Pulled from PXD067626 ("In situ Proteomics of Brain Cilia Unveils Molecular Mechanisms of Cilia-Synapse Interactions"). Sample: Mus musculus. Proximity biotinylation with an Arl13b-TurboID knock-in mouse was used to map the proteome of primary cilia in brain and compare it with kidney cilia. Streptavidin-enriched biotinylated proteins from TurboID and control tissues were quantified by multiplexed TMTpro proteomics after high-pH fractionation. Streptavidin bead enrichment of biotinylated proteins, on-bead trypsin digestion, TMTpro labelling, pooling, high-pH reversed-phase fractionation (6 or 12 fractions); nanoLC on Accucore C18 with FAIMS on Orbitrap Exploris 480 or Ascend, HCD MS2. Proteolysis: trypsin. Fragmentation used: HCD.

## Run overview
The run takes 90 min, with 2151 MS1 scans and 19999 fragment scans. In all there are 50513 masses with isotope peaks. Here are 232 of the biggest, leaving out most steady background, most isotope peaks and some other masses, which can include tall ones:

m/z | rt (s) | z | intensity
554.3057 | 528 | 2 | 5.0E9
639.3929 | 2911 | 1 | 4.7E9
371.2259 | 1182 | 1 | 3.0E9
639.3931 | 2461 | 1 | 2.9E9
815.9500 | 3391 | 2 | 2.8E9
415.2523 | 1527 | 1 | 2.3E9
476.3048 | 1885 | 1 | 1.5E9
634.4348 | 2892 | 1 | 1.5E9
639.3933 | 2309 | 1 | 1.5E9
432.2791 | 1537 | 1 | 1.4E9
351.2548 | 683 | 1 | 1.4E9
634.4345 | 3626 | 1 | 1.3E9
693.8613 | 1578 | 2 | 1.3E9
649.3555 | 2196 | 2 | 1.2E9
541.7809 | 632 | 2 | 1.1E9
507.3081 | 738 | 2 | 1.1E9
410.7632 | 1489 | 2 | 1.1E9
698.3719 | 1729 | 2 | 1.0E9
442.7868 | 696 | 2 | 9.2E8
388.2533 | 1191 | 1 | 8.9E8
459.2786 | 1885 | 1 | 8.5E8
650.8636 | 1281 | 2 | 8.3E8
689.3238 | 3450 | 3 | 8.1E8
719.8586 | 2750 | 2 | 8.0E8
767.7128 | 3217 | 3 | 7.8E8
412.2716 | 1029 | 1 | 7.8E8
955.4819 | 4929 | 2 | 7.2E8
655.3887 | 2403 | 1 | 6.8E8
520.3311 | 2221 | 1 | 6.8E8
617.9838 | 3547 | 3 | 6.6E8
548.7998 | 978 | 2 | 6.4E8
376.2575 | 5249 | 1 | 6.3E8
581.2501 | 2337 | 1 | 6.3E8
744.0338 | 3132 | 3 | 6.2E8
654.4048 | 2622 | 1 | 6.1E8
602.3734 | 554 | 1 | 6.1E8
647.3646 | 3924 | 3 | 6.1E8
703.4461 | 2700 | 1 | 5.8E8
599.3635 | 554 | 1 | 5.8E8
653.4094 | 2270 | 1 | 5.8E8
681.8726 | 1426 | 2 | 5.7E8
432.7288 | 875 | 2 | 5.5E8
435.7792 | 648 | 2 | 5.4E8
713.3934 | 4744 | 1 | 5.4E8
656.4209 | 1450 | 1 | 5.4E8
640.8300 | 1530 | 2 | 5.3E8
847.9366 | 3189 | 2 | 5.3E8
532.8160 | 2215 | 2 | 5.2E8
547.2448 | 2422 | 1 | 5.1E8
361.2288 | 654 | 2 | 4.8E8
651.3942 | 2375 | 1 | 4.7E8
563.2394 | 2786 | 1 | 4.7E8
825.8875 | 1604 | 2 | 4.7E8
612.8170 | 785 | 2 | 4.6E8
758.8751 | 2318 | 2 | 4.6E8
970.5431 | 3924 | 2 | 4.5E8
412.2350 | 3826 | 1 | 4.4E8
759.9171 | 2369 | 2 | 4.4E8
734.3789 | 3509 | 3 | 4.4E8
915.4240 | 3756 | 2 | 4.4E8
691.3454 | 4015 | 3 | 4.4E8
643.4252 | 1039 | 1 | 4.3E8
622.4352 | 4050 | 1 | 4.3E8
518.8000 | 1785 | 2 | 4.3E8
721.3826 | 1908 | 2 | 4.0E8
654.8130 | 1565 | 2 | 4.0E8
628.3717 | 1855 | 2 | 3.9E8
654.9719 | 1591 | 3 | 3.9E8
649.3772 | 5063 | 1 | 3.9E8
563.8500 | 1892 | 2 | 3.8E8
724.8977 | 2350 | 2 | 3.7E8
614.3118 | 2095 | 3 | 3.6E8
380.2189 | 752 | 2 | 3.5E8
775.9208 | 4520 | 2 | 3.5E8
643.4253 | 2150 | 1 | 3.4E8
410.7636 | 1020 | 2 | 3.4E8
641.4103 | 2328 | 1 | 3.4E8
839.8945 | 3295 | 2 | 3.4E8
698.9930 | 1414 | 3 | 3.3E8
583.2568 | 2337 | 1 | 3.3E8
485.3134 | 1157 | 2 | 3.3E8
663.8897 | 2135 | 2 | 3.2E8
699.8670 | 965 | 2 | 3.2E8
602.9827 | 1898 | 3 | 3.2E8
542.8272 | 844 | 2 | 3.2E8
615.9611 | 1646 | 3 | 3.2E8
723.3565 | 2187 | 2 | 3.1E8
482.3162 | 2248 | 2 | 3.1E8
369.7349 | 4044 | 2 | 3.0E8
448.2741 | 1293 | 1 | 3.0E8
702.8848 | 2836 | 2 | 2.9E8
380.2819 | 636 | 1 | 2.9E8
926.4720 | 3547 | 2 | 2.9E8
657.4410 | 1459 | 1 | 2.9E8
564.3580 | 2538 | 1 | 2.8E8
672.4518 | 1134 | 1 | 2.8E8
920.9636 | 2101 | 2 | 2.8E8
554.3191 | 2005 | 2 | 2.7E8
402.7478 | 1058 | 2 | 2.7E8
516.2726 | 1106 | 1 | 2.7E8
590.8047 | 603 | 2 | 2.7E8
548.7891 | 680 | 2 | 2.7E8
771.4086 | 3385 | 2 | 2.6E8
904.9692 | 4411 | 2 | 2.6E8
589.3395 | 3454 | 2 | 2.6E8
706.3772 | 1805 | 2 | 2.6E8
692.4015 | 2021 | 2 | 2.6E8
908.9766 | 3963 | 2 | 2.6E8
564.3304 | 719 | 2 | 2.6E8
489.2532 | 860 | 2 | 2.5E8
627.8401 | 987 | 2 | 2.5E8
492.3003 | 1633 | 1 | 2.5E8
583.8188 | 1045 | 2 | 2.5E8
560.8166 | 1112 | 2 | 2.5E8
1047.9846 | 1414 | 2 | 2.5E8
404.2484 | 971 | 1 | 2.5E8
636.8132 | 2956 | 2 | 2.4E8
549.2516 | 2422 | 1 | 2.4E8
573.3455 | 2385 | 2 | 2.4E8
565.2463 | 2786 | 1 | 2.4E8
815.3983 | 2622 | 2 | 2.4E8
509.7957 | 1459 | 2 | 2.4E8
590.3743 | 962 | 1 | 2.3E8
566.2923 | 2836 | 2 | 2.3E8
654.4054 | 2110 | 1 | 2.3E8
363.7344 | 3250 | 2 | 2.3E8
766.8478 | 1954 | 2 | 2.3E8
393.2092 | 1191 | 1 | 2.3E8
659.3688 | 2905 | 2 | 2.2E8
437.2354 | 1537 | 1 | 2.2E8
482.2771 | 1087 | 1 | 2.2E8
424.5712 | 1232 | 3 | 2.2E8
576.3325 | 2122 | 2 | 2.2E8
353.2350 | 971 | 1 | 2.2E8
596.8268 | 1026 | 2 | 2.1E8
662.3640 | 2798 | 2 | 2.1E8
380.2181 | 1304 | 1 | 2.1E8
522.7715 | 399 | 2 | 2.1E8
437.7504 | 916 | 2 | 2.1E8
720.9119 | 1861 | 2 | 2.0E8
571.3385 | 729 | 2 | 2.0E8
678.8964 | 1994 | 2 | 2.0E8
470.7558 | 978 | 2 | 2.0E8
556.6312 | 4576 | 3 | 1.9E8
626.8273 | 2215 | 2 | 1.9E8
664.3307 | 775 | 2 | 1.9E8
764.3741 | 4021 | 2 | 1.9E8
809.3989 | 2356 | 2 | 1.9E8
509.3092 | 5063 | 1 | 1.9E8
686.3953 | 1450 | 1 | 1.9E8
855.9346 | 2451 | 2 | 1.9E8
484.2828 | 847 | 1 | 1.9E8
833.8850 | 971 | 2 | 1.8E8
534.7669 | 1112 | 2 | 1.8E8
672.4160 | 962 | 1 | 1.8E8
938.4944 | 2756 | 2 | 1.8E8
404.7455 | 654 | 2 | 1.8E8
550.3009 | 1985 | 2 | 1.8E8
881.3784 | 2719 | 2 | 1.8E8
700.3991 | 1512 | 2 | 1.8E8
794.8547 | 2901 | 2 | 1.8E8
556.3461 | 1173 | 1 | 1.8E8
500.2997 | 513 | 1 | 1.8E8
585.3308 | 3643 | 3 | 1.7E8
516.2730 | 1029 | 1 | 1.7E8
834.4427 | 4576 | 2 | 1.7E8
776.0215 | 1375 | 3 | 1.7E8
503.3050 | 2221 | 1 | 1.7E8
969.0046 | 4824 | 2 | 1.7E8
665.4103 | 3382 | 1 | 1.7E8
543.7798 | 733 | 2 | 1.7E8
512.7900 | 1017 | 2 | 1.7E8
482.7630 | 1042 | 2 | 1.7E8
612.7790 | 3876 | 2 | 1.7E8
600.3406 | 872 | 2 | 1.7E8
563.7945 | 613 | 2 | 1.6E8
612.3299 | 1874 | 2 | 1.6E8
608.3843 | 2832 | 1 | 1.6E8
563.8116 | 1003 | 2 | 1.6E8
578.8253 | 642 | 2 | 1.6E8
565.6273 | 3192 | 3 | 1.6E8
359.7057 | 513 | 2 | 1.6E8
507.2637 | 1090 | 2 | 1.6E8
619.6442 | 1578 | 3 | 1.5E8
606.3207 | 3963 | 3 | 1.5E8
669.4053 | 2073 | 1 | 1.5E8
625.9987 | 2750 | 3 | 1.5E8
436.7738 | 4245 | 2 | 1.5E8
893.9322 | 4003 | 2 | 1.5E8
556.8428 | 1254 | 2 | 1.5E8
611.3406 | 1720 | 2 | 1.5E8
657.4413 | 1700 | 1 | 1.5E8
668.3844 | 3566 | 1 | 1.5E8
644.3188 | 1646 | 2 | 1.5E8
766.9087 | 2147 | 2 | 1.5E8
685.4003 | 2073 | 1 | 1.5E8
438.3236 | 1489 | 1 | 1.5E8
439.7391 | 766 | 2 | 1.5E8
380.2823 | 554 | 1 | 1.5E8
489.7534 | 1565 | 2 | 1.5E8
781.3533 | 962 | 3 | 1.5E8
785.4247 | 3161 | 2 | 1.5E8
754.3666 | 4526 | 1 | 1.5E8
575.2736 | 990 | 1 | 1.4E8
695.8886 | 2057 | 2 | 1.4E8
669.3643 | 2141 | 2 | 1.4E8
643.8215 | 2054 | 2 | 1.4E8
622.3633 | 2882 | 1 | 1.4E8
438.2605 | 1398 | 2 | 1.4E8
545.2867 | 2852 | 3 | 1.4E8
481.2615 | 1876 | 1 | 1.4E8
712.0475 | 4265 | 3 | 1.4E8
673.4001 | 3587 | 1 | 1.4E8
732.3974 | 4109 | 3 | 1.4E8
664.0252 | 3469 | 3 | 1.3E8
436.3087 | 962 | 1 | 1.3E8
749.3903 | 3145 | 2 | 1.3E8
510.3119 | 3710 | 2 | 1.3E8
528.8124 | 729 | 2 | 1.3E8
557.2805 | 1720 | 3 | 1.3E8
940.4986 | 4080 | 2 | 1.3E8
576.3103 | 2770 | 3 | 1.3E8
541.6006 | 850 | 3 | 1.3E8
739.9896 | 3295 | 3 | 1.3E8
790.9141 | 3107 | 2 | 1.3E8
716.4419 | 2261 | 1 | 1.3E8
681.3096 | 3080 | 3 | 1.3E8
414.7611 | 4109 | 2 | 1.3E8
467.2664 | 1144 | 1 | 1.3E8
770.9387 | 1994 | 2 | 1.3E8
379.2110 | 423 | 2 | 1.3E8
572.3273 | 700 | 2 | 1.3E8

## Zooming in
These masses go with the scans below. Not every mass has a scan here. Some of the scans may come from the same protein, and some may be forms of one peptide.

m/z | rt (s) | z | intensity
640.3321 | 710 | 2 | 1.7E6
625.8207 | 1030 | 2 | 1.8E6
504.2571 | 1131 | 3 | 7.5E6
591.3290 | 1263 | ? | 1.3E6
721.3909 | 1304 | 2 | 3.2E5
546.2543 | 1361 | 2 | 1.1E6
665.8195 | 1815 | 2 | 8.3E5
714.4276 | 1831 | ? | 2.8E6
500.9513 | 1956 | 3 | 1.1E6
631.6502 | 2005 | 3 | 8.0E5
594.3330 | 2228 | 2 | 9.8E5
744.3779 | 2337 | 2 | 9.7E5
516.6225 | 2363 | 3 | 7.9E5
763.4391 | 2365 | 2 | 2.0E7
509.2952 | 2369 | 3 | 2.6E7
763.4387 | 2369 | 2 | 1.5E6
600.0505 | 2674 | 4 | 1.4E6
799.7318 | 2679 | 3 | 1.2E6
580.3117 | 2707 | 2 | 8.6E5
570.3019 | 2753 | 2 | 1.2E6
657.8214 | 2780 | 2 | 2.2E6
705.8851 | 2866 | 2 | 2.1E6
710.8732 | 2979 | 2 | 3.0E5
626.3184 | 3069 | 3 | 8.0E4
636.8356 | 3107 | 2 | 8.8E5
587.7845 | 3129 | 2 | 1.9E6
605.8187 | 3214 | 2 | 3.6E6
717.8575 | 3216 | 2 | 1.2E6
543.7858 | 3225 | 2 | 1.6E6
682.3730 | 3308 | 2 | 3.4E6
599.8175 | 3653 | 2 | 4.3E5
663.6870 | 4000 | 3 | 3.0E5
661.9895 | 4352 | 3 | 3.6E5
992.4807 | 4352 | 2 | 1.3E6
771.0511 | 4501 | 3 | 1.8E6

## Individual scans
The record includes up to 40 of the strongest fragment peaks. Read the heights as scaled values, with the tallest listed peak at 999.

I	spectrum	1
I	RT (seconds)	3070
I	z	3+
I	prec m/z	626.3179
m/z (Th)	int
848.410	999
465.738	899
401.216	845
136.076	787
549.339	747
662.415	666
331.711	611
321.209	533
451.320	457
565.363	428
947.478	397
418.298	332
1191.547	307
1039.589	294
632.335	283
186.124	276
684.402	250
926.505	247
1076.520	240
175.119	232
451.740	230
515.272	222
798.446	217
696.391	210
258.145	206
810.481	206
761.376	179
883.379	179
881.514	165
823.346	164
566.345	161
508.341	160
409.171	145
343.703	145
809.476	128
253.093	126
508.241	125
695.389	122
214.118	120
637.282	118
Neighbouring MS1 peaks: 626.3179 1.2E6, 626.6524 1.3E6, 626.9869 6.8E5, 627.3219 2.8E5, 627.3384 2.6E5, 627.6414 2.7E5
Best match: (tmtpro)-IMHDEVSETENIR
Estimated confidence: very strong, 99%
Competing matches: -
Source protein: Ras-specific guanine nucleotide-releasing factor 1 (Rasgrf1, P27671)
Fragment annotation: y1 175.119, internal-HD 253.093, b3^2+ 343.703, b4^2+ 401.216, b1 418.298, b5^2+ 465.738, b6^2+ 515.272, b2 549.339, y5 632.335, y6 761.376, y7 848.410, y8 947.478, y9 1076.520, y10 1191.547

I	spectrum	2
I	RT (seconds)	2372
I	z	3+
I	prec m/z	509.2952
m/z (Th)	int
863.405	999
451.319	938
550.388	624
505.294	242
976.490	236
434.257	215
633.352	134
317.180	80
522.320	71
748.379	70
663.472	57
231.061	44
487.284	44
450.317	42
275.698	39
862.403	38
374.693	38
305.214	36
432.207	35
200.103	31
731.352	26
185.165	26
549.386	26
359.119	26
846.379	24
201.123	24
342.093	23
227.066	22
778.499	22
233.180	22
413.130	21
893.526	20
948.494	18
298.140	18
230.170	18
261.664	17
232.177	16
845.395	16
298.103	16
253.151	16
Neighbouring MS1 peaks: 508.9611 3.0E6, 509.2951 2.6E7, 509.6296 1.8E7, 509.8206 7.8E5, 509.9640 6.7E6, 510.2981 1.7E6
Best match: (tmtpro)-EAQDDLVK(tmtpro)
Estimated confidence: very strong, 99%
Competing matches: -
Source protein: Ezrin (Ezr, P26040)
Fragment annotation: internal-AQ 200.103, internal-DD 231.061, y2^2+ 275.698, tag ion 305.214, internal-QDD 359.119, b1 434.257, y1 451.319, b2-18 487.284, b2 505.294, y2 550.388, b3 633.352, y3 663.472, b4-17 731.352, b4 748.379, y4 778.499, b5-18 845.395, b5-17 846.379, b5 863.405, y5 893.526, a6 948.494, b6 976.490

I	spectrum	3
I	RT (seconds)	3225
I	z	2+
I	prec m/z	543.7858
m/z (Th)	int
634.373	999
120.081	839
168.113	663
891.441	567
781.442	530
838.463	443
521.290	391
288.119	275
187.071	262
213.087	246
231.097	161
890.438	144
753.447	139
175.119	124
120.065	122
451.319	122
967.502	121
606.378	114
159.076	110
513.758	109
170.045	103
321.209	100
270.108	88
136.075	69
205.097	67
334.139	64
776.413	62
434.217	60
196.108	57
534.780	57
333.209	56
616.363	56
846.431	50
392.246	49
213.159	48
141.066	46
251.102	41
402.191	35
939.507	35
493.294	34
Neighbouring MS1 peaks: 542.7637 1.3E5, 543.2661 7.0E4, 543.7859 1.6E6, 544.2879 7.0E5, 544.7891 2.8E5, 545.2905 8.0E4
Best match: (tmtpro)-SELFGET
Estimated confidence: very strong, 99%
Competing matches: -
Source protein: Agrin (Agrn, A2ASQ1)
Fragment annotation: y1 120.065, F immonium 120.081, internal-GE-28 159.076, internal-GE 187.071, internal-FG 205.097, y2-18 231.097, y3-18 288.119, internal-FGE 334.139, b1 392.246, a2 493.294, b2 521.290, parent-18^2+ 534.780, a3 606.378, b3-18 616.363, b3 634.373, a4 753.447, b4 781.442, b5 838.463, a6 939.507, b6 967.502

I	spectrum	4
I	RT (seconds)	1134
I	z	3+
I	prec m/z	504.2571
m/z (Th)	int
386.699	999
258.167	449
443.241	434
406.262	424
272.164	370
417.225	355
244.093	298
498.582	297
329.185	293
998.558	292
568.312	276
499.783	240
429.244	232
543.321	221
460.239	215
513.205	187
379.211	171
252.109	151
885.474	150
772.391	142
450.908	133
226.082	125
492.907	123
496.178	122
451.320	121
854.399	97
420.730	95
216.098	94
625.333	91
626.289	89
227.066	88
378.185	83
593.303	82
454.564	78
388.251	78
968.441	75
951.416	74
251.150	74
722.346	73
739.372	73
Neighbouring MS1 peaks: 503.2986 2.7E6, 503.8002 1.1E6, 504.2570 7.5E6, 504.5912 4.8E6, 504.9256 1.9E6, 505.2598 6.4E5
Best match: (tmtpro)-THNDIIHNEN
Estimated confidence: very strong, 99%
Competing matches: -
Source protein: Ezrin (Ezr, P26040)
Fragment annotation: y2-18 244.093, internal-IH 251.150, internal-HN 252.109, b2^2+ 272.164, b3^2+ 329.185, b4-17^2+ 378.185, b4^2+ 386.699, b1 406.262, b5^2+ 443.241, y4-17 496.178, parent-17^3+ 498.582, b6^2+ 499.783, y4 513.205, b2 543.321, b7^2+ 568.312, b8^2+ 625.333, y5 626.289, y6-17 722.346, y6 739.372, b4 772.391, y7 854.399, b5 885.474, y8-17 951.416, y8 968.441, b6 998.558

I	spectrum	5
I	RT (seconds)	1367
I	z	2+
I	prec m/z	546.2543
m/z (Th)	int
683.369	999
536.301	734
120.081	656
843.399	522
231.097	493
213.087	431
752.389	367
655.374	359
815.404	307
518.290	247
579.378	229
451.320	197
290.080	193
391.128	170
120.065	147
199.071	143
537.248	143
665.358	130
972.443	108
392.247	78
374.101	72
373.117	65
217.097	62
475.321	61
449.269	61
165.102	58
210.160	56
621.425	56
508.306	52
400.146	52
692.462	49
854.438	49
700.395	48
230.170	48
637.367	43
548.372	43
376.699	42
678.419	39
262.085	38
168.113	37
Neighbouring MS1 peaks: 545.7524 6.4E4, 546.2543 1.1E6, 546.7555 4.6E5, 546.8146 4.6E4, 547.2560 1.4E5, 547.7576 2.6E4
Best match: (tmtpro)-SGSFC(cam)ET
Estimated confidence: very strong, 99%
Competing matches: -
Source protein: Agrin (Agrn, A2ASQ1)
Fragment annotation: y1 120.065, F immonium 120.081, y2-18 231.097, internal-C(cam)E-28 262.085, internal-C(cam)E 290.080, y3-18 391.128, b1 392.247, b2 449.269, a3 508.306, b3-18 518.290, b3 536.301, parent-18^2+ 537.248, a4 655.374, b4-18 665.358, b4 683.369, a5 815.404, b5 843.399, b6 972.443

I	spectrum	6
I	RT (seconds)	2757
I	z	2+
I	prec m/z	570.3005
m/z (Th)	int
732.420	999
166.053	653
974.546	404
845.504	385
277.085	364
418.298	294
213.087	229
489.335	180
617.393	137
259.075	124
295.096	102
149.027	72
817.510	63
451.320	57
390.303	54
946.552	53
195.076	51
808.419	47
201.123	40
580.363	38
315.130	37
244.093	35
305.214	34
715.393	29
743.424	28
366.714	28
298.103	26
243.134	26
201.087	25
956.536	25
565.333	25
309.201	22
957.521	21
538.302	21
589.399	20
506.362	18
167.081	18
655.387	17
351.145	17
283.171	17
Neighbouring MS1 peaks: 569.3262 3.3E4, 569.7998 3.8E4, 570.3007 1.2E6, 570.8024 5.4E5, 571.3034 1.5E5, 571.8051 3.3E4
Best match: (tmtpro)-IAQDLEM(ox)
Estimated confidence: very strong, 99%
Competing matches: -
Source protein: Ezrin (Ezr, P26040) (or a close relative)
Fragment annotation: y1 166.053, internal-LE 243.134, internal-QD 244.093, y2-18 277.085, y2 295.096, tag ion 305.214, internal-AQD 315.130, a1 390.303, b1 418.298, b2 489.335, parent-64^2+ 538.302, a3 589.399, b3 617.393, b4-17 715.393, b4 732.420, a5 817.510, b5 845.504, a6 946.552, b6-18 956.536, b6-17 957.521, b6 974.546

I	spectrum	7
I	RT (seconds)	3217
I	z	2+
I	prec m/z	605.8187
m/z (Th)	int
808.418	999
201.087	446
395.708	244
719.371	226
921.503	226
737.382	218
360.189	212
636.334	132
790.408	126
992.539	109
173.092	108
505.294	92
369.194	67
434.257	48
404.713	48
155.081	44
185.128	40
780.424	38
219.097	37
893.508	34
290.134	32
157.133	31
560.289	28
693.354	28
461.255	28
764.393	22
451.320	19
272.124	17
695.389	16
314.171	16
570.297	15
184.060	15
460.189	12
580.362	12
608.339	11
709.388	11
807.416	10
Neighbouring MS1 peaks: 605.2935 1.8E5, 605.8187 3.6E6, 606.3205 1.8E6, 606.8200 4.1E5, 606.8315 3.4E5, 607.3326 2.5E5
Best match: (tmtpro)-EAMTAIAEA
Estimated confidence: very strong, 99%
Competing matches: -
Source protein: Cytoskeleton-associated protein 5 (Ckap5, A2AGT5)
Fragment annotation: internal-TA-18 155.081, internal-AI-28 157.133, internal-TA 173.092, internal-AI 185.128, y2-18 201.087, y2 219.097, y3-18 272.124, y3 290.134, internal-IAE 314.171, b1 434.257, b2 505.294, a3 608.339, b3 636.334, a4 709.388, b4-18 719.371, b4 737.382, a5 780.424, b5-18 790.408, b5 808.418, a6 893.508, b6 921.503, b7 992.539

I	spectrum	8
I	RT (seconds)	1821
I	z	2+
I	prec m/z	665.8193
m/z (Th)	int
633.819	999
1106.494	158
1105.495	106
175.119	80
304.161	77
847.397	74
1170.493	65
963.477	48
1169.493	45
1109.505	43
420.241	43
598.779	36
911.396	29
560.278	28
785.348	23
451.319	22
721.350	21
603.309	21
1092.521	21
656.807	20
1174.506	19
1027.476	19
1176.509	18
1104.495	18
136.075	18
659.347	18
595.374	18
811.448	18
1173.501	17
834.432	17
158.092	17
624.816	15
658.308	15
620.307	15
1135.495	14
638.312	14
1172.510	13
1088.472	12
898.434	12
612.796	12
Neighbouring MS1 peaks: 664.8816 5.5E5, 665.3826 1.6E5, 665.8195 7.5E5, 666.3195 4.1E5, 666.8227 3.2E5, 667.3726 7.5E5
Best match: (tmtpro)-DMSM(ox)LEER
Estimated confidence: very strong, 98%
Competing matches: -
Source protein: Cytoskeleton-associated protein 5 (Ckap5, A2AGT5)
Fragment annotation: y1-17 158.092, y1 175.119, y2 304.161, b1 420.241, b3-18 620.307, parent-64^2+ 633.819, b3 638.312, parent-18^2+ 656.807, b4-64 721.350, b4 785.348, b5-64 834.432, y7-64 847.397, b5 898.434, y7 911.396, b6-64 963.477, b6 1027.476, b7-64 1092.521

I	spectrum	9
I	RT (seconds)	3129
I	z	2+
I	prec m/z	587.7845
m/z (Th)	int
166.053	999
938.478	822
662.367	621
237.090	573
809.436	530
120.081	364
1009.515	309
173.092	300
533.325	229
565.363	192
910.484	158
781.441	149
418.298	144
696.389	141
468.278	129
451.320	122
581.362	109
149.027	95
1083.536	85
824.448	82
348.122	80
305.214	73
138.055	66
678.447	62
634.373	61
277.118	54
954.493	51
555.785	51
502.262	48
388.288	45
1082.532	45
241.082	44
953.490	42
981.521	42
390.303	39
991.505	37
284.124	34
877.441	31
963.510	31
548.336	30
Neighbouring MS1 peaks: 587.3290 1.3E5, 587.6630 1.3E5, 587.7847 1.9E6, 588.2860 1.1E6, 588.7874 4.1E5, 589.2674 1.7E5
Best match: (tmtpro)-IDEFEAM(ox)
Estimated confidence: very strong, 99%
Competing matches: -
Source protein: Ezrin (Ezr, P26040) (or a close relative)
Fragment annotation: F immonium 120.081, y1 166.053, y2-64 173.092, y2 237.090, internal-EF 277.118, tag ion 305.214, y3-18 348.122, a1 390.303, b1 418.298, b2 533.325, parent-64^2+ 555.785, a3 634.373, b3 662.367, a4 781.441, b4 809.436, a5 910.484, b5 938.478, a6 981.521, b6-18 991.505, b6 1009.515

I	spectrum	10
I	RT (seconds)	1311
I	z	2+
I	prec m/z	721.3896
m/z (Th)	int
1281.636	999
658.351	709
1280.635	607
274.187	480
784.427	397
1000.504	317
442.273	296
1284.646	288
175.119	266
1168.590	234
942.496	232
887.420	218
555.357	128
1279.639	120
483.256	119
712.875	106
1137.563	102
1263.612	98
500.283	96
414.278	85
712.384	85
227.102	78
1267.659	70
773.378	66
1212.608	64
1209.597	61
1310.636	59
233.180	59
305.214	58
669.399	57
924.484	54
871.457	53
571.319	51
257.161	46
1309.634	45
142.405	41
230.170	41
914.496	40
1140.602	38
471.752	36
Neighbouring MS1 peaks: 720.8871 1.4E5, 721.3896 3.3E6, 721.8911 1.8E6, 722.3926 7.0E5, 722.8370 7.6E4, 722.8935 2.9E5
Best match: (tmtpro)-HINDSAPEVR
Estimated confidence: very strong, 99%
Competing matches: -
Source protein: Cytoskeleton-associated protein 5 (Ckap5, A2AGT5)
Fragment annotation: y1 175.119, internal-PE 227.102, y2-17 257.161, y2 274.187, tag ion 305.214, a1 414.278, b1 442.273, b6^2+ 471.752, y4-17 483.256, y4 500.283, b2 555.357, y5 571.319, y6 658.351, b3 669.399, parent-18^2+ 712.384, parent-17^2+ 712.875, y7 773.378, b4 784.427, b5 871.457, y8 887.420, a6 914.496, b6-18 924.484, b6 942.496, y9 1000.504, a8 1140.602, b8 1168.590, b9 1267.659

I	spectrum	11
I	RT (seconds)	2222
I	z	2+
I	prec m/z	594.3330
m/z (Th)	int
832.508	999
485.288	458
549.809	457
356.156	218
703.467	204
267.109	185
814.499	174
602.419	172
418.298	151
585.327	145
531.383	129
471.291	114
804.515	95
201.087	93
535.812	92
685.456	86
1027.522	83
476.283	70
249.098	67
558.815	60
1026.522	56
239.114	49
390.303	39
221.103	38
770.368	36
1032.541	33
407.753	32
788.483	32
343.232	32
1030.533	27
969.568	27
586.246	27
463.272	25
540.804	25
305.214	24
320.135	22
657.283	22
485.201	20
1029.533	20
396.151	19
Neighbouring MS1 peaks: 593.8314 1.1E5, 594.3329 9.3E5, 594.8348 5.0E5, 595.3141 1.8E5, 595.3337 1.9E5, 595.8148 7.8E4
Best match: (tmtpro)-ILATEHEA
Estimated confidence: very strong, 99%
Competing matches: -
Source protein: Ras-specific guanine nucleotide-releasing factor 1 (Rasgrf1, P27671)
Fragment annotation: y2-18 201.087, internal-EH-28 239.114, internal-EH-18 249.098, internal-EH 267.109, tag ion 305.214, y3 356.156, a1 390.303, internal-EHE 396.151, b1 418.298, b6-18^2+ 476.283, y4 485.201, b6^2+ 485.288, b2 531.383, b7-18^2+ 540.804, b7^2+ 549.809, parent-18^2+ 585.327, y5 586.246, b3 602.419, y6 657.283, b4-18 685.456, b4 703.467, y7 770.368, a5 804.515, b5-18 814.499, b5 832.508, b6 969.568

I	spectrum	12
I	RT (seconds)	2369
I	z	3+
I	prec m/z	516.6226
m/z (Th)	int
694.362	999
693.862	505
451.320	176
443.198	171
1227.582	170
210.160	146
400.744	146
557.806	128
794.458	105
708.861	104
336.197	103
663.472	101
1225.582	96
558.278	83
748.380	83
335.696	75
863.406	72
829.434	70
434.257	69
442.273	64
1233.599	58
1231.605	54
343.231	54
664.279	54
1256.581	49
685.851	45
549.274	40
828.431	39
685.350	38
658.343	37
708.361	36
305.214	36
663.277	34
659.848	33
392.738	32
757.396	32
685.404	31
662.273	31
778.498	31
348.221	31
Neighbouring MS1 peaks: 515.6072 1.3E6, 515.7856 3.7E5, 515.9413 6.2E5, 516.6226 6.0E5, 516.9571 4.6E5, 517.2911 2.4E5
Compared with scan 2, this peptide measures about 21.98 Da heavier. Recurring here: scan 2's b1, b4, y1 and y3.
Best match: (tmtpro)-EAQDDLVK(tmtpro) plus a sodium ion in place of a proton (+21.982 Da), site not determined
Estimated confidence: strong, 90%
Competing matches: -
Source protein: Ezrin (Ezr, P26040)
Fragment annotation: tag ion 305.214, y4^2+ 400.744, b1 434.257, y1 451.320, y7^2+ 557.806, y3 663.472, b4 748.380

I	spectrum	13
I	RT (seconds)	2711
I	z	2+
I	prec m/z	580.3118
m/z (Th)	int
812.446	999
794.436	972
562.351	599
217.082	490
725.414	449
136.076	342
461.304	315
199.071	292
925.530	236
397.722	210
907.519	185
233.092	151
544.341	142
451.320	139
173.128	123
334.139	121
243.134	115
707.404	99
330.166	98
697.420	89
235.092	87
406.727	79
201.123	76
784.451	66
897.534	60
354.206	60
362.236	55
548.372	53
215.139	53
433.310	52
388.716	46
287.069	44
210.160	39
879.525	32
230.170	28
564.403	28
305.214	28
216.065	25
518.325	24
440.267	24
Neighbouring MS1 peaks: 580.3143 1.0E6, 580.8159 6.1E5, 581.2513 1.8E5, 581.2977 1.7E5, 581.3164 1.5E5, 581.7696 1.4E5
Best match: (tmtpro)-GVTYSLES
Estimated confidence: very strong, 99%
Competing matches: -
Source protein: Phosphatidylserine decarboxylase proenzyme, mitochondrial (Pisd, Q8BSF4)
Fragment annotation: Y immonium 136.076, internal-VT-28 173.128, internal-VT 201.123, internal-LE-28 215.139, y2-18 217.082, y2 235.092, internal-LE 243.134, tag ion 305.214, y3-18 330.166, b1 362.236, a2 433.310, b2 461.304, b3-18 544.341, b3 562.351, a4 697.420, b4-18 707.404, b4 725.414, a5 784.451, b5-18 794.436, b5 812.446, a6 897.534, b6-18 907.519, b6 925.530

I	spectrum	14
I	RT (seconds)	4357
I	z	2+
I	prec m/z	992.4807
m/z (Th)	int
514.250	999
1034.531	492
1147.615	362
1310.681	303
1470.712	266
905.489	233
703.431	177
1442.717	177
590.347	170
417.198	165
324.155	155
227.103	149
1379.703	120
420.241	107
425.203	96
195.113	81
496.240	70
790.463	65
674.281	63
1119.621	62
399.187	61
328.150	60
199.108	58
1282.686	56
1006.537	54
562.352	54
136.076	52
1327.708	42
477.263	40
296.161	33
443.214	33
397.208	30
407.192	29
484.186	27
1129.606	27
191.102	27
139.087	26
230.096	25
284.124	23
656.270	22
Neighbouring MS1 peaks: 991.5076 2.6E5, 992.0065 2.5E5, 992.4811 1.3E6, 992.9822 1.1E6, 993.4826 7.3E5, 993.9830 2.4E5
Best match: (tmtpro)-DGILSDEIYC(cam)PPETA
Estimated confidence: very strong, 99%
Competing matches: -
Source protein: Ezrin (Ezr, P26040)
Fragment annotation: Y immonium 136.076, y2 191.102, internal-PP 195.113, internal-PE-28 199.108, internal-PE 227.103, internal-PPE 324.155, internal-PET 328.150, y4-18 399.187, y4 417.198, b1 420.241, internal-PPET 425.203, b2 477.263, internal-C(cam)PPE 484.186, y5-18 496.240, y5 514.250, a3 562.352, b3 590.347, y6-18 656.270, y6 674.281, b4 703.431, b5 790.463, b6 905.489, a7 1006.537, b7 1034.531, a8 1119.621, b8-18 1129.606, b8 1147.615, a9 1282.686, b9 1310.681, a10 1442.717, b10 1470.712

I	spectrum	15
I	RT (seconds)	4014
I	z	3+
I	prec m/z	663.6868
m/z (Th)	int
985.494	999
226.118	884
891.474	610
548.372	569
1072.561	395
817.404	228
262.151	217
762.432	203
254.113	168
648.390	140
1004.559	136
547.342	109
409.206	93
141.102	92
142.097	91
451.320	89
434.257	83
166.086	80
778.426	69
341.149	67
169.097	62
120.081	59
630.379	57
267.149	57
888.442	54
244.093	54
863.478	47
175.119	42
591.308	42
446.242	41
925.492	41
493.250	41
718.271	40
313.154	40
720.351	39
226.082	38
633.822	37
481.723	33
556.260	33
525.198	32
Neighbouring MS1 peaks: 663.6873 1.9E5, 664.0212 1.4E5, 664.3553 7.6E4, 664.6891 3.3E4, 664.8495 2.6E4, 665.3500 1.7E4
Best match: (tmtpro)-ELTNEIPAPETLDSR
Estimated confidence: very strong, 99%
Competing matches: -
Source protein: Agrin (Agrn, A2ASQ1)
Fragment annotation: internal-PA-28 141.102, internal-PA 169.097, y1 175.119, internal-NE-18 226.082, internal-NE 244.093, y2 262.151, y7^2+ 409.206, b1 434.257, y9^2+ 493.250, b2 547.342, internal-PETLD 556.260, y5 591.308, b3-18 630.379, b3 648.390, y6 720.351, b4 762.432, y7 817.404, a5 863.478, y8 888.442, b5 891.474, y9 985.494, b6 1004.559

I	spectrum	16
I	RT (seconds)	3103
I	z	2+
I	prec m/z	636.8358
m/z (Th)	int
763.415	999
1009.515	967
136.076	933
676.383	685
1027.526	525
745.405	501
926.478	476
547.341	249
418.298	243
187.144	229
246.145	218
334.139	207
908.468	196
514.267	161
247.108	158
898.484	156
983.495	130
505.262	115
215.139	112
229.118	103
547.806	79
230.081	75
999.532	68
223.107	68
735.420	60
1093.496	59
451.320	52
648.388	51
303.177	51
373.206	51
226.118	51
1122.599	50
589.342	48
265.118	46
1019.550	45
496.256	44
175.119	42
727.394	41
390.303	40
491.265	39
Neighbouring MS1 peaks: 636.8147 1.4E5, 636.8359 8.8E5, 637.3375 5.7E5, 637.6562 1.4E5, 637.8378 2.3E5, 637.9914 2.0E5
Best match: (tmtpro)-IEESYTLN
Estimated confidence: very strong, 99%
Competing matches: -
Source protein: Leukocyte elastase inhibitor A (Serpinb1a, Q9D154)
Fragment annotation: Y immonium 136.076, internal-TL-28 187.144, internal-TL 215.139, y2-17 229.118, y2 246.145, internal-YT-18 247.108, internal-YT 265.118, a1 390.303, b1 418.298, b2 547.341, a3 648.388, b3 676.383, a4 735.420, b4-18 745.405, b4 763.415, a5 898.484, b5-18 908.468, b5 926.478, a6 999.532, b6-18 1009.515, b6 1027.526, b7-18 1122.599

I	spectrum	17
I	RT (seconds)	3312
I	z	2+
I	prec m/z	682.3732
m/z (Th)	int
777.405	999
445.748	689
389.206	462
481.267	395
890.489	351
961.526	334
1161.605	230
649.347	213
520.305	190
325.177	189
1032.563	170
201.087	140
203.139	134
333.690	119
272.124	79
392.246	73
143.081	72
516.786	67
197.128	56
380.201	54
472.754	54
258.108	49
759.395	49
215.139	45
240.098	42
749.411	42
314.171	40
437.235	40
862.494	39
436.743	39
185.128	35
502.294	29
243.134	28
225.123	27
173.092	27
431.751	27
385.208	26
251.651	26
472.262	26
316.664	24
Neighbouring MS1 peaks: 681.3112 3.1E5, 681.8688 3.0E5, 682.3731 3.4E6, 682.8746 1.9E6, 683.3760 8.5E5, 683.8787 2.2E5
Best match: (tmtpro)-SQEQLAAELA
Estimated confidence: very strong, 99%
Competing matches: -
Source protein: Ezrin (Ezr, P26040)
Fragment annotation: internal-AA 143.081, internal-AE-28 173.092, y2-18 185.128, internal-AE 201.087, y2 203.139, internal-EL-28 215.139, internal-EL-18 225.123, internal-QE-18 240.098, internal-EL 243.134, internal-QE 258.108, internal-AAE 272.124, y3-18 314.171, y4-18 385.208, b1 392.246, b2-18 502.294, b2 520.305, b3 649.347, a4 749.411, b4-18 759.395, b4 777.405, a5 862.494, b5 890.489, b6 961.526, b7 1032.563, b8 1161.605

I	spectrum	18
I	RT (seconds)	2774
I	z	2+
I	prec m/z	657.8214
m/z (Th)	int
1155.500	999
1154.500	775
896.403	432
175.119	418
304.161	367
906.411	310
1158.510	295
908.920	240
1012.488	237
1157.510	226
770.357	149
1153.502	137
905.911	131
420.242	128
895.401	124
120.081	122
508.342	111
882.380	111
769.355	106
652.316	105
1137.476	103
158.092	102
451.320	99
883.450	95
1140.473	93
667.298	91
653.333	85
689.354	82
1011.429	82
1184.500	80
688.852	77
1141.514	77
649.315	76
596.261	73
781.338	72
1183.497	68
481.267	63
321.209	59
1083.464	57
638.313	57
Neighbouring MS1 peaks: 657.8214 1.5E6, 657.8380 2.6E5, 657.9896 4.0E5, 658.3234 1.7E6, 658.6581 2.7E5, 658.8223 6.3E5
Against scan 8, this peptide measures about 16.00 Da lighter. Recurring here: that scan's b1, b3, y1 and y2. Moved by the same mass: scan 8's b4 to 769.355, y7 to 895.401.
Best match: (tmtpro)-DMSMLEER
Estimated confidence: very strong, 98%
Competing matches: -
Source protein: Cytoskeleton-associated protein 5 (Ckap5, A2AGT5)
Fragment annotation: y1-17 158.092, y1 175.119, y2 304.161, b1 420.242, b3 638.313, b4 769.355, y7 895.401
Probable co-eluting peptide: (tmtpro)-RELEEETNAFNC(cam)R [z=3] - y4 596.261, y5 667.298, y6 781.338, y8 1011.429, y9 1140.473

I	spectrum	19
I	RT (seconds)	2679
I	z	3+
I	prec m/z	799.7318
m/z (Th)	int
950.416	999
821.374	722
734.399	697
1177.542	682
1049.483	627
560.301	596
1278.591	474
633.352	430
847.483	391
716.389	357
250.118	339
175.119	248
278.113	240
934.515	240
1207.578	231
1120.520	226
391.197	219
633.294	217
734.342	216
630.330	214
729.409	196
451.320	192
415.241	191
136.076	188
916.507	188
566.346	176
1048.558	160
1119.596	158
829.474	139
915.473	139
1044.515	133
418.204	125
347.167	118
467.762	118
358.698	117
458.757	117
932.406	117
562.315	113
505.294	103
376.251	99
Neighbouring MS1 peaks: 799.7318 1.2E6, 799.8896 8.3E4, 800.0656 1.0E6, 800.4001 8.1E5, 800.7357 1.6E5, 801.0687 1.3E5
Best match: (tmtpro)-AEGATLSNATGAVESTSQAGDR
Estimated confidence: very strong, 99%
Competing matches: -
Source protein: Protein kinase C and casein kinase substrate in neurons protein 1 (Pacsin1, Q61644)
Fragment annotation: y1 175.119, y3 347.167, b1 376.251, y4 418.204, b2 505.294, b3 562.315, y6 633.294, b4 633.352, b5-18 716.389, y7 734.342, b5 734.399, y8 821.374, b6-18 829.474, b6 847.483, b7-18 916.507, y9-18 932.406, b7 934.515, y9 950.416, b8 1048.558, y10 1049.483, b9 1119.596, y11 1120.520, y12 1177.542, y13 1278.591

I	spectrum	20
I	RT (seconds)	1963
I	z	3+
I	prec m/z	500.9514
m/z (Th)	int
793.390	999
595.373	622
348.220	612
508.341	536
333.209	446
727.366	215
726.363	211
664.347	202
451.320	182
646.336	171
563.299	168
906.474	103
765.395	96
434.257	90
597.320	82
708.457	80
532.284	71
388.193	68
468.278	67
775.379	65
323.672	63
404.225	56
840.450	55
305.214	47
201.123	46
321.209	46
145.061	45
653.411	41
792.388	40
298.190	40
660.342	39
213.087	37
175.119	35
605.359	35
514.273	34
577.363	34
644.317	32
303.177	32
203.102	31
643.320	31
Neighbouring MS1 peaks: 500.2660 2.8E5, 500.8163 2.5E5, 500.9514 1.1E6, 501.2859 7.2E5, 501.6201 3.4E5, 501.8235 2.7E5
Best match: (tmtpro)-EETELSGK(tmtpro)
Estimated confidence: very strong, 99%
Competing matches: -
Source protein: Spliceosome associated factor 3, U4/U6 recycling protein (Sart3, Q9JLI8)
Fragment annotation: internal-SG 145.061, internal-LS 201.123, y3^2+ 298.190, tag ion 305.214, b1 434.257, y1 451.320, y2 508.341, b2 563.299, y3-18 577.363, y3 595.373, b3-18 646.336, b3 664.347, y4 708.457, a4 765.395, b4-18 775.379, b4 793.390, b5 906.474
Probable co-eluting peptide: (tmtpro)-YEELQQTAGR [z=3] - y1 175.119, y3 303.177, y4 404.225, y5 532.284, b2 597.320, y6 660.342, b3 726.363

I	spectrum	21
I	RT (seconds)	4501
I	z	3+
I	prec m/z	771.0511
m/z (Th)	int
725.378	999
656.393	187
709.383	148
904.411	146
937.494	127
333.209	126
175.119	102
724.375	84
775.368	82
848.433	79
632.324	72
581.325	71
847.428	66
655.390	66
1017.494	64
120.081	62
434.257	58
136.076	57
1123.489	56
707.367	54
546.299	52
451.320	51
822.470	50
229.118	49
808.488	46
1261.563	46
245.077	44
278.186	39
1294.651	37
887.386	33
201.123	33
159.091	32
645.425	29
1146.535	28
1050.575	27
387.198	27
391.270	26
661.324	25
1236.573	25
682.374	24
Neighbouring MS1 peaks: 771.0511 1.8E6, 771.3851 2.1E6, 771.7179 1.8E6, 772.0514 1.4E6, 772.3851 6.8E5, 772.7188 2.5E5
Best match: (tmtpro)-EFQLDLDEIENDNGTVR
Estimated confidence: very strong, 99%
Competing matches: -
Source protein: Cytoskeleton-associated protein 5 (Ckap5, A2AGT5)
Fragment annotation: F immonium 120.081, y1 175.119, b1 434.257, y5 546.299, b2 581.325, y6 661.324, b3 709.383, y7 775.368, b4 822.470, y8-17 887.386, y8 904.411, b5 937.494, y9 1017.494, b6 1050.575, y10 1146.535, y11 1261.563, b8 1294.651

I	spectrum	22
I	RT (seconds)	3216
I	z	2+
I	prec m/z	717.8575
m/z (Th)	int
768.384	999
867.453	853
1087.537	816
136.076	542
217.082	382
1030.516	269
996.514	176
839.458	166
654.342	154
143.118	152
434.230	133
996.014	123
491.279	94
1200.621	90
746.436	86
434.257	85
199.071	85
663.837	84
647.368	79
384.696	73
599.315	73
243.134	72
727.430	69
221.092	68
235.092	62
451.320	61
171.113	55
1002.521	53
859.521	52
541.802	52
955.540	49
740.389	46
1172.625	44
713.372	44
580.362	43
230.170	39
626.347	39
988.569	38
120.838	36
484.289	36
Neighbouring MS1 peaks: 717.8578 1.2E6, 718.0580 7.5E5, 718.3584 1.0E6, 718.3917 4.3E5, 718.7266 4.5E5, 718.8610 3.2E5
Best match: (tmtpro)-EGYNVYGIES
Estimated confidence: very strong, 99%
Competing matches: -
Source protein: Glutamate receptor 2 (Gria2, P23819)
Fragment annotation: Y immonium 136.076, internal-GI-28 143.118, internal-GI 171.113, y2-18 217.082, internal-GY 221.092, y2 235.092, internal-IE 243.134, b1 434.257, b2 491.279, a3 626.347, b3 654.342, a4 740.389, b4 768.384, a5 839.458, b5 867.453, a6 1002.521, b6 1030.516, b7 1087.537, a8 1172.625, b8 1200.621

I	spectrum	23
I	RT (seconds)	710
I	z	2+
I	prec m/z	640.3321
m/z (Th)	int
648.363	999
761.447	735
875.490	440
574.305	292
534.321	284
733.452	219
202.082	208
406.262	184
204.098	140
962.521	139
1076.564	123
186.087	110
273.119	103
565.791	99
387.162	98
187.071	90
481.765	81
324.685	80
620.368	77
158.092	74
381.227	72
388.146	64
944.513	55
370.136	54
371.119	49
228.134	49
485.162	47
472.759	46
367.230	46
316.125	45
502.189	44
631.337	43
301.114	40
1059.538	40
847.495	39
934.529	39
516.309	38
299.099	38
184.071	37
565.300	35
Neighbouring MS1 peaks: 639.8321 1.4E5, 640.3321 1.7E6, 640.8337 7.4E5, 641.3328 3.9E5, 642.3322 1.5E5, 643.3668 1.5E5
Best match: (tmtpro)-TQNINSNAN
Estimated confidence: very strong, 99%
Competing matches: -
Source protein: Cytoskeleton-associated protein 5 (Ckap5, A2AGT5)
Fragment annotation: internal-NS-18 184.071, y2-18 186.087, y2-17 187.071, internal-NS 202.082, y2 204.098, internal-NI 228.134, internal-SNA 273.119, y3-17 301.114, internal-NSN 316.125, y4-18 387.162, y4-17 388.146, b1 406.262, y5-17 502.189, b2-18 516.309, b2 534.321, a3 620.368, b3 648.363, a4 733.452, b4 761.447, a5 847.495, b5 875.490, a6 934.529, b6-18 944.513, b6 962.521, b7-17 1059.538, b7 1076.564

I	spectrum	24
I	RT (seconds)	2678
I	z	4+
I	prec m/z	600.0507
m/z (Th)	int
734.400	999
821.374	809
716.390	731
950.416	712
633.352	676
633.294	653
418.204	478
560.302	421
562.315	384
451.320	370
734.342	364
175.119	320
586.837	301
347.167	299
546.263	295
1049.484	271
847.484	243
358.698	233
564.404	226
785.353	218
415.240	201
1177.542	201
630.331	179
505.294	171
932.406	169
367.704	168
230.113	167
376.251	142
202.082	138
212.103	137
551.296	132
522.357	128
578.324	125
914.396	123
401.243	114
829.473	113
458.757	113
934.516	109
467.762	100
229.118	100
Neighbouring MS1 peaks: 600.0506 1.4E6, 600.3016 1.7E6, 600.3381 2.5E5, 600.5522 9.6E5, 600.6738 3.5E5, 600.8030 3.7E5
The same neutral mass as scan 19, in a different charge state and at about the same time. Shared peaks include scan 19's y3, y4, y6, y7, y8, y9, y10 and y12.
Best match: (tmtpro)-AEGATLSNATGAVESTSQAGDR
Estimated confidence: very strong, 99%
Competing matches: -
Source protein: Protein kinase C and casein kinase substrate in neurons protein 1 (Pacsin1, Q61644)
Fragment annotation: y1 175.119, internal-SN 202.082, internal-GAT-18 212.103, internal-VE 229.118, internal-GAT 230.113, y3 347.167, b1 376.251, y4 418.204, b2 505.294, y5 546.263, b3 562.315, y6 633.294, b4 633.352, b5-18 716.390, y7 734.342, b5 734.400, y8 821.374, b6-18 829.473, b6 847.484, y9-18 932.406, b7 934.516, y9 950.416, y10 1049.484, y12 1177.542

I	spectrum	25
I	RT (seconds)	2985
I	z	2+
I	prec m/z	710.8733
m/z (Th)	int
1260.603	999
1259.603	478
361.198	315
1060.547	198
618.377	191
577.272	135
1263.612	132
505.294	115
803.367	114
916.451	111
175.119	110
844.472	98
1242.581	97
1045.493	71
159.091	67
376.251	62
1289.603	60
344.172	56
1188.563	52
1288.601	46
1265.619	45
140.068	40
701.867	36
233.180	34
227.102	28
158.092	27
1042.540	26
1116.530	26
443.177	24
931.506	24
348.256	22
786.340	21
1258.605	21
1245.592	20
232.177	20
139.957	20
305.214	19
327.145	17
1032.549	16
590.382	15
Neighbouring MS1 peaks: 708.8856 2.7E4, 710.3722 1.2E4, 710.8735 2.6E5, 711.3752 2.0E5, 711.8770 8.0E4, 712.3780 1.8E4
Best match: (tmtpro)-AELPESEWR
Estimated confidence: very strong, 99%
Competing matches: -
Source protein: Zinc finger FYVE domain-containing protein 26 (Zfyve26, Q5DU37)
Fragment annotation: y1-17 158.092, W immonium 159.091, y1 175.119, internal-PE 227.102, tag ion 305.214, y2-17 344.172, a1 348.256, y2 361.198, b1 376.251, internal-PESE 443.177, b2 505.294, y4 577.272, a3 590.382, b3 618.377, parent-18^2+ 701.867, y6-17 786.340, y6 803.367, b5 844.472, y7 916.451, b6 931.506, a7 1032.549, b7-18 1042.540, y8 1045.493, b7 1060.547

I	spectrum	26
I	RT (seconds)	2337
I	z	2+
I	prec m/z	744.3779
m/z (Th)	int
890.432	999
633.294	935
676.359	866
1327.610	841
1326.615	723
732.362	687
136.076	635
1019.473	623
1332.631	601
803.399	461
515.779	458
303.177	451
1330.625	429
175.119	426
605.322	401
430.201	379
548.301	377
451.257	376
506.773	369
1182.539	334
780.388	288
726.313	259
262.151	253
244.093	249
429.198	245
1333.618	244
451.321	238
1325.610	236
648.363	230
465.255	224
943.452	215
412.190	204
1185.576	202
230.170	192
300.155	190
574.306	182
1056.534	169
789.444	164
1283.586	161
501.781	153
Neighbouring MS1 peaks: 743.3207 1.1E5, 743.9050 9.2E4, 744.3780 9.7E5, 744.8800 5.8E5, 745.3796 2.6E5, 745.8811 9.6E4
Best match: (tmtpro)-TMNEYIEQR
Estimated confidence: strong, 85%
Competing matches: another sequence or form, very weak, 15%
Source protein: Glutamate receptor 2 (Gria2, P23819) (or a close relative)
Fragment annotation: Y immonium 136.076, y1 175.119, y2 303.177, b4 780.388, b5 943.452, b6 1056.534, b7 1185.576

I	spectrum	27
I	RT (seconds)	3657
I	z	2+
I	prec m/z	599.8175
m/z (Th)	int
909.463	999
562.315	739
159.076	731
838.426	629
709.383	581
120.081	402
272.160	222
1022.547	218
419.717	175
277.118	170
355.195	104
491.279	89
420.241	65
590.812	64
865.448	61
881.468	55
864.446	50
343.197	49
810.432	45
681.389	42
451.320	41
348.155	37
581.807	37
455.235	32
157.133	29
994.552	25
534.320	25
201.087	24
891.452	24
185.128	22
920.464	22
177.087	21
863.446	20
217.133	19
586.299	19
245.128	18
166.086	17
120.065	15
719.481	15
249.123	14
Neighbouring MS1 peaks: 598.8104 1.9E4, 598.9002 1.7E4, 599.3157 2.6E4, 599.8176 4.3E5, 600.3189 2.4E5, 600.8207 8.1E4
Best match: (tmtpro)-DAAFEALGT
Estimated confidence: very strong, 99%
Competing matches: -
Source protein: Cytoskeleton-associated protein 5 (Ckap5, A2AGT5)
Fragment annotation: y1 120.065, F immonium 120.081, internal-AL-28 157.133, y2-18 159.076, y2 177.087, internal-AL 185.128, internal-EA 201.087, internal-FE-28 249.123, y3-18 272.160, internal-FE 277.118, y4-18 343.197, internal-AFE 348.155, b1 420.241, b2 491.279, a3 534.320, b3 562.315, parent-18^2+ 590.812, a4 681.389, b4 709.383, a5 810.432, b5 838.426, a6 881.468, b6-18 891.452, b6 909.463, a7 994.552, b7 1022.547

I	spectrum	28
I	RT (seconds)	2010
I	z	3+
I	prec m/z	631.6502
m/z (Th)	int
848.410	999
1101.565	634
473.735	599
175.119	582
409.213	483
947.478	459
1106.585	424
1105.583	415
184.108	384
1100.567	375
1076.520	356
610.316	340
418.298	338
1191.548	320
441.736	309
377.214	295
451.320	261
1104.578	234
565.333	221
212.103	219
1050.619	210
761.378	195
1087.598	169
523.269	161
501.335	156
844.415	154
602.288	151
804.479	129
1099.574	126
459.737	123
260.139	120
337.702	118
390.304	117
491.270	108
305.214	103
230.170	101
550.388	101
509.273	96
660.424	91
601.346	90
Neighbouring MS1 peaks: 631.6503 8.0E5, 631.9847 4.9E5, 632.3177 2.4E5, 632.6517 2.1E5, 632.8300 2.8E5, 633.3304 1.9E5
Relative to scan 1, the neutral mass is about 16.00 Da heavier. The peaks in common include scan 1's b1, y1, y6, y7, y8, y9 and y10. Moved by the same mass, divided by the ion's charge: that scan's b2 to 565.333, b4^2+ to 409.213, b5^2+ to 473.735, b6^2+ to 523.269.
Best match: (tmtpro)-IM(ox)HDEVSETENIR
Estimated confidence: very strong, 99%
Competing matches: -
Source protein: Ras-specific guanine nucleotide-releasing factor 1 (Rasgrf1, P27671)
Fragment annotation: y1 175.119, tag ion 305.214, a1 390.304, b4^2+ 409.213, b1 418.298, b5^2+ 473.735, b2-64 501.335, b6^2+ 523.269, b2 565.333, parent-64^3+ 610.316, y6 761.378, y7 848.410, y8 947.478, y9 1076.520, y10 1191.548

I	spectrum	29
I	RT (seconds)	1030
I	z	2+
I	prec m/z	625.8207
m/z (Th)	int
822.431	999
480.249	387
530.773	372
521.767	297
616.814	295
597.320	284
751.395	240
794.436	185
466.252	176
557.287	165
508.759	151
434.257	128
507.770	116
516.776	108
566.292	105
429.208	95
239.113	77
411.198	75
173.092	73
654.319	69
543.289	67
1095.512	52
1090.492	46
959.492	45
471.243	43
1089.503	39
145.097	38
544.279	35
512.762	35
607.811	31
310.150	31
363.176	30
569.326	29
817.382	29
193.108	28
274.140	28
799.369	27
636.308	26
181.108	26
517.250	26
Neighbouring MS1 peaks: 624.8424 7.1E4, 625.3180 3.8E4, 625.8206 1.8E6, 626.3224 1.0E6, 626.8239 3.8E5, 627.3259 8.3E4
Best match: (tmtpro)-EYPGAHTAT
Estimated confidence: very strong, 99%
Competing matches: -
Source protein: Glutamate receptor 2 (Gria2, P23819)
Fragment annotation: y2-18 173.092, internal-HT 239.113, y3-18 274.140, internal-AHT 310.150, internal-PGAH 363.176, y4-18 411.198, y4 429.208, b1 434.257, b6-18^2+ 471.243, b6^2+ 480.249, b7-18^2+ 521.767, b7^2+ 530.773, b8-18^2+ 557.287, b8^2+ 566.292, a2 569.326, b2 597.320, parent-18^2+ 616.814, y7-18 636.308, y7 654.319, b4 751.395, a5 794.436, y8-18 799.369, y8 817.382, b5 822.431, b6 959.492

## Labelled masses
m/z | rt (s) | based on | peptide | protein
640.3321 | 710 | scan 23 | (tmtpro)-TQNINSNAN | Ckap5
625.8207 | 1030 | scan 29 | (tmtpro)-EYPGAHTAT | Gria2
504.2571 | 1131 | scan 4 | (tmtpro)-THNDIIHNEN | Ezr
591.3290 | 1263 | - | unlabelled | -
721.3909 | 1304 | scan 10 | (tmtpro)-HINDSAPEVR | Ckap5
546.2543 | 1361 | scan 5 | (tmtpro)-SGSFC(cam)ET | Agrn
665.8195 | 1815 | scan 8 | (tmtpro)-DMSM(ox)LEER | Ckap5
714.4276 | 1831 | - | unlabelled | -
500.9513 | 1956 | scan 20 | (tmtpro)-EETELSGK(tmtpro) | Sart3
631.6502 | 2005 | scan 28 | (tmtpro)-IM(ox)HDEVSETENIR | Rasgrf1
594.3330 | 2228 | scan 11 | (tmtpro)-ILATEHEA | Rasgrf1
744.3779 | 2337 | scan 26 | (tmtpro)-TMNEYIEQR | Gria2 (or a close relative)
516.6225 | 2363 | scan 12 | (tmtpro)-EAQDDLVK(tmtpro) with a sodium ion in place of a proton (+21.982 Da); the site is not settled | Ezr
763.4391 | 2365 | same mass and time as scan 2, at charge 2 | (tmtpro)-EAQDDLVK(tmtpro) | Ezr
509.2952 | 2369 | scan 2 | (tmtpro)-EAQDDLVK(tmtpro) | Ezr
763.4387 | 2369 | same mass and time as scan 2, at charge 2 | (tmtpro)-EAQDDLVK(tmtpro) | Ezr
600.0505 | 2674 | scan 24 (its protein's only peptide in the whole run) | (tmtpro)-AEGATLSNATGAVESTSQAGDR | Pacsin1 (rests on one peptide)
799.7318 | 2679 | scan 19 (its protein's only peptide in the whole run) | (tmtpro)-AEGATLSNATGAVESTSQAGDR | Pacsin1 (rests on one peptide)
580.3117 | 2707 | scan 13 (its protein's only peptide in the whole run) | (tmtpro)-GVTYSLES | Pisd (rests on one peptide)
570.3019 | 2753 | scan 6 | (tmtpro)-IAQDLEM(ox) | Ezr (or a close relative)
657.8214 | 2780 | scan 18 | (tmtpro)-DMSMLEER | Ckap5
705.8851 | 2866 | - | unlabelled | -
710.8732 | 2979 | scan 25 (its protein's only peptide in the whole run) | (tmtpro)-AELPESEWR | Zfyve26 (rests on one peptide)
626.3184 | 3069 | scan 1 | (tmtpro)-IMHDEVSETENIR | Rasgrf1
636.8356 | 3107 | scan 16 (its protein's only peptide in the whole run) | (tmtpro)-IEESYTLN | Serpinb1a (rests on one peptide)
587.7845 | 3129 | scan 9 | (tmtpro)-IDEFEAM(ox) | Ezr (or a close relative)
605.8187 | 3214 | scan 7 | (tmtpro)-EAMTAIAEA | Ckap5
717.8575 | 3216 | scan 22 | (tmtpro)-EGYNVYGIES | Gria2
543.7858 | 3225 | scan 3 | (tmtpro)-SELFGET | Agrn
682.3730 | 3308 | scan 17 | (tmtpro)-SQEQLAAELA | Ezr
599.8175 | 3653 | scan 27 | (tmtpro)-DAAFEALGT | Ckap5
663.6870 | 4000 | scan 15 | (tmtpro)-ELTNEIPAPETLDSR | Agrn
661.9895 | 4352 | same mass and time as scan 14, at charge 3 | (tmtpro)-DGILSDEIYC(cam)PPETA | Ezr
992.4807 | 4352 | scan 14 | (tmtpro)-DGILSDEIYC(cam)PPETA | Ezr
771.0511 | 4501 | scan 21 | (tmtpro)-EFQLDLDEIENDNGTVR | Ckap5

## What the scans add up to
- Scans 1, 11 and 28: 2 peptides of Ras-specific guanine nucleotide-releasing factor 1 (Rasgrf1, P27671). These scans cover residues 132-139 and 426-438 of its 1262 residues.
- Scans 2, 4, 6, 9, 12, 14 and 17: 6 peptides of Ezrin (Ezr, P26040). These scans cover residues 108-122, 194-200, 413-422, 451-458, 548-557 and 580-586 of its 586 residues. 2 of the peptides could also come from a close relative.
- Scans 3, 5 and 15: 3 peptides of Agrin (Agrn, A2ASQ1). These scans cover residues 1043-1049, 1502-1508 and 1771-1785 of its 1950 residues.
- Scans 7, 8, 10, 18, 21, 23 and 27: 6 peptides of Cytoskeleton-associated protein 5 (Ckap5, A2AGT5). These scans cover residues 447-465, 701-709, 1412-1419, 1442-1450 and 1483-1499 of its 2032 residues.
- Scans 22, 26 and 29: 3 peptides of Glutamate receptor 2 (Gria2, P23819). These scans cover residues 284-292, 728-736 and 871-880 of its 883 residues. 1 of the peptides could also come from a close relative.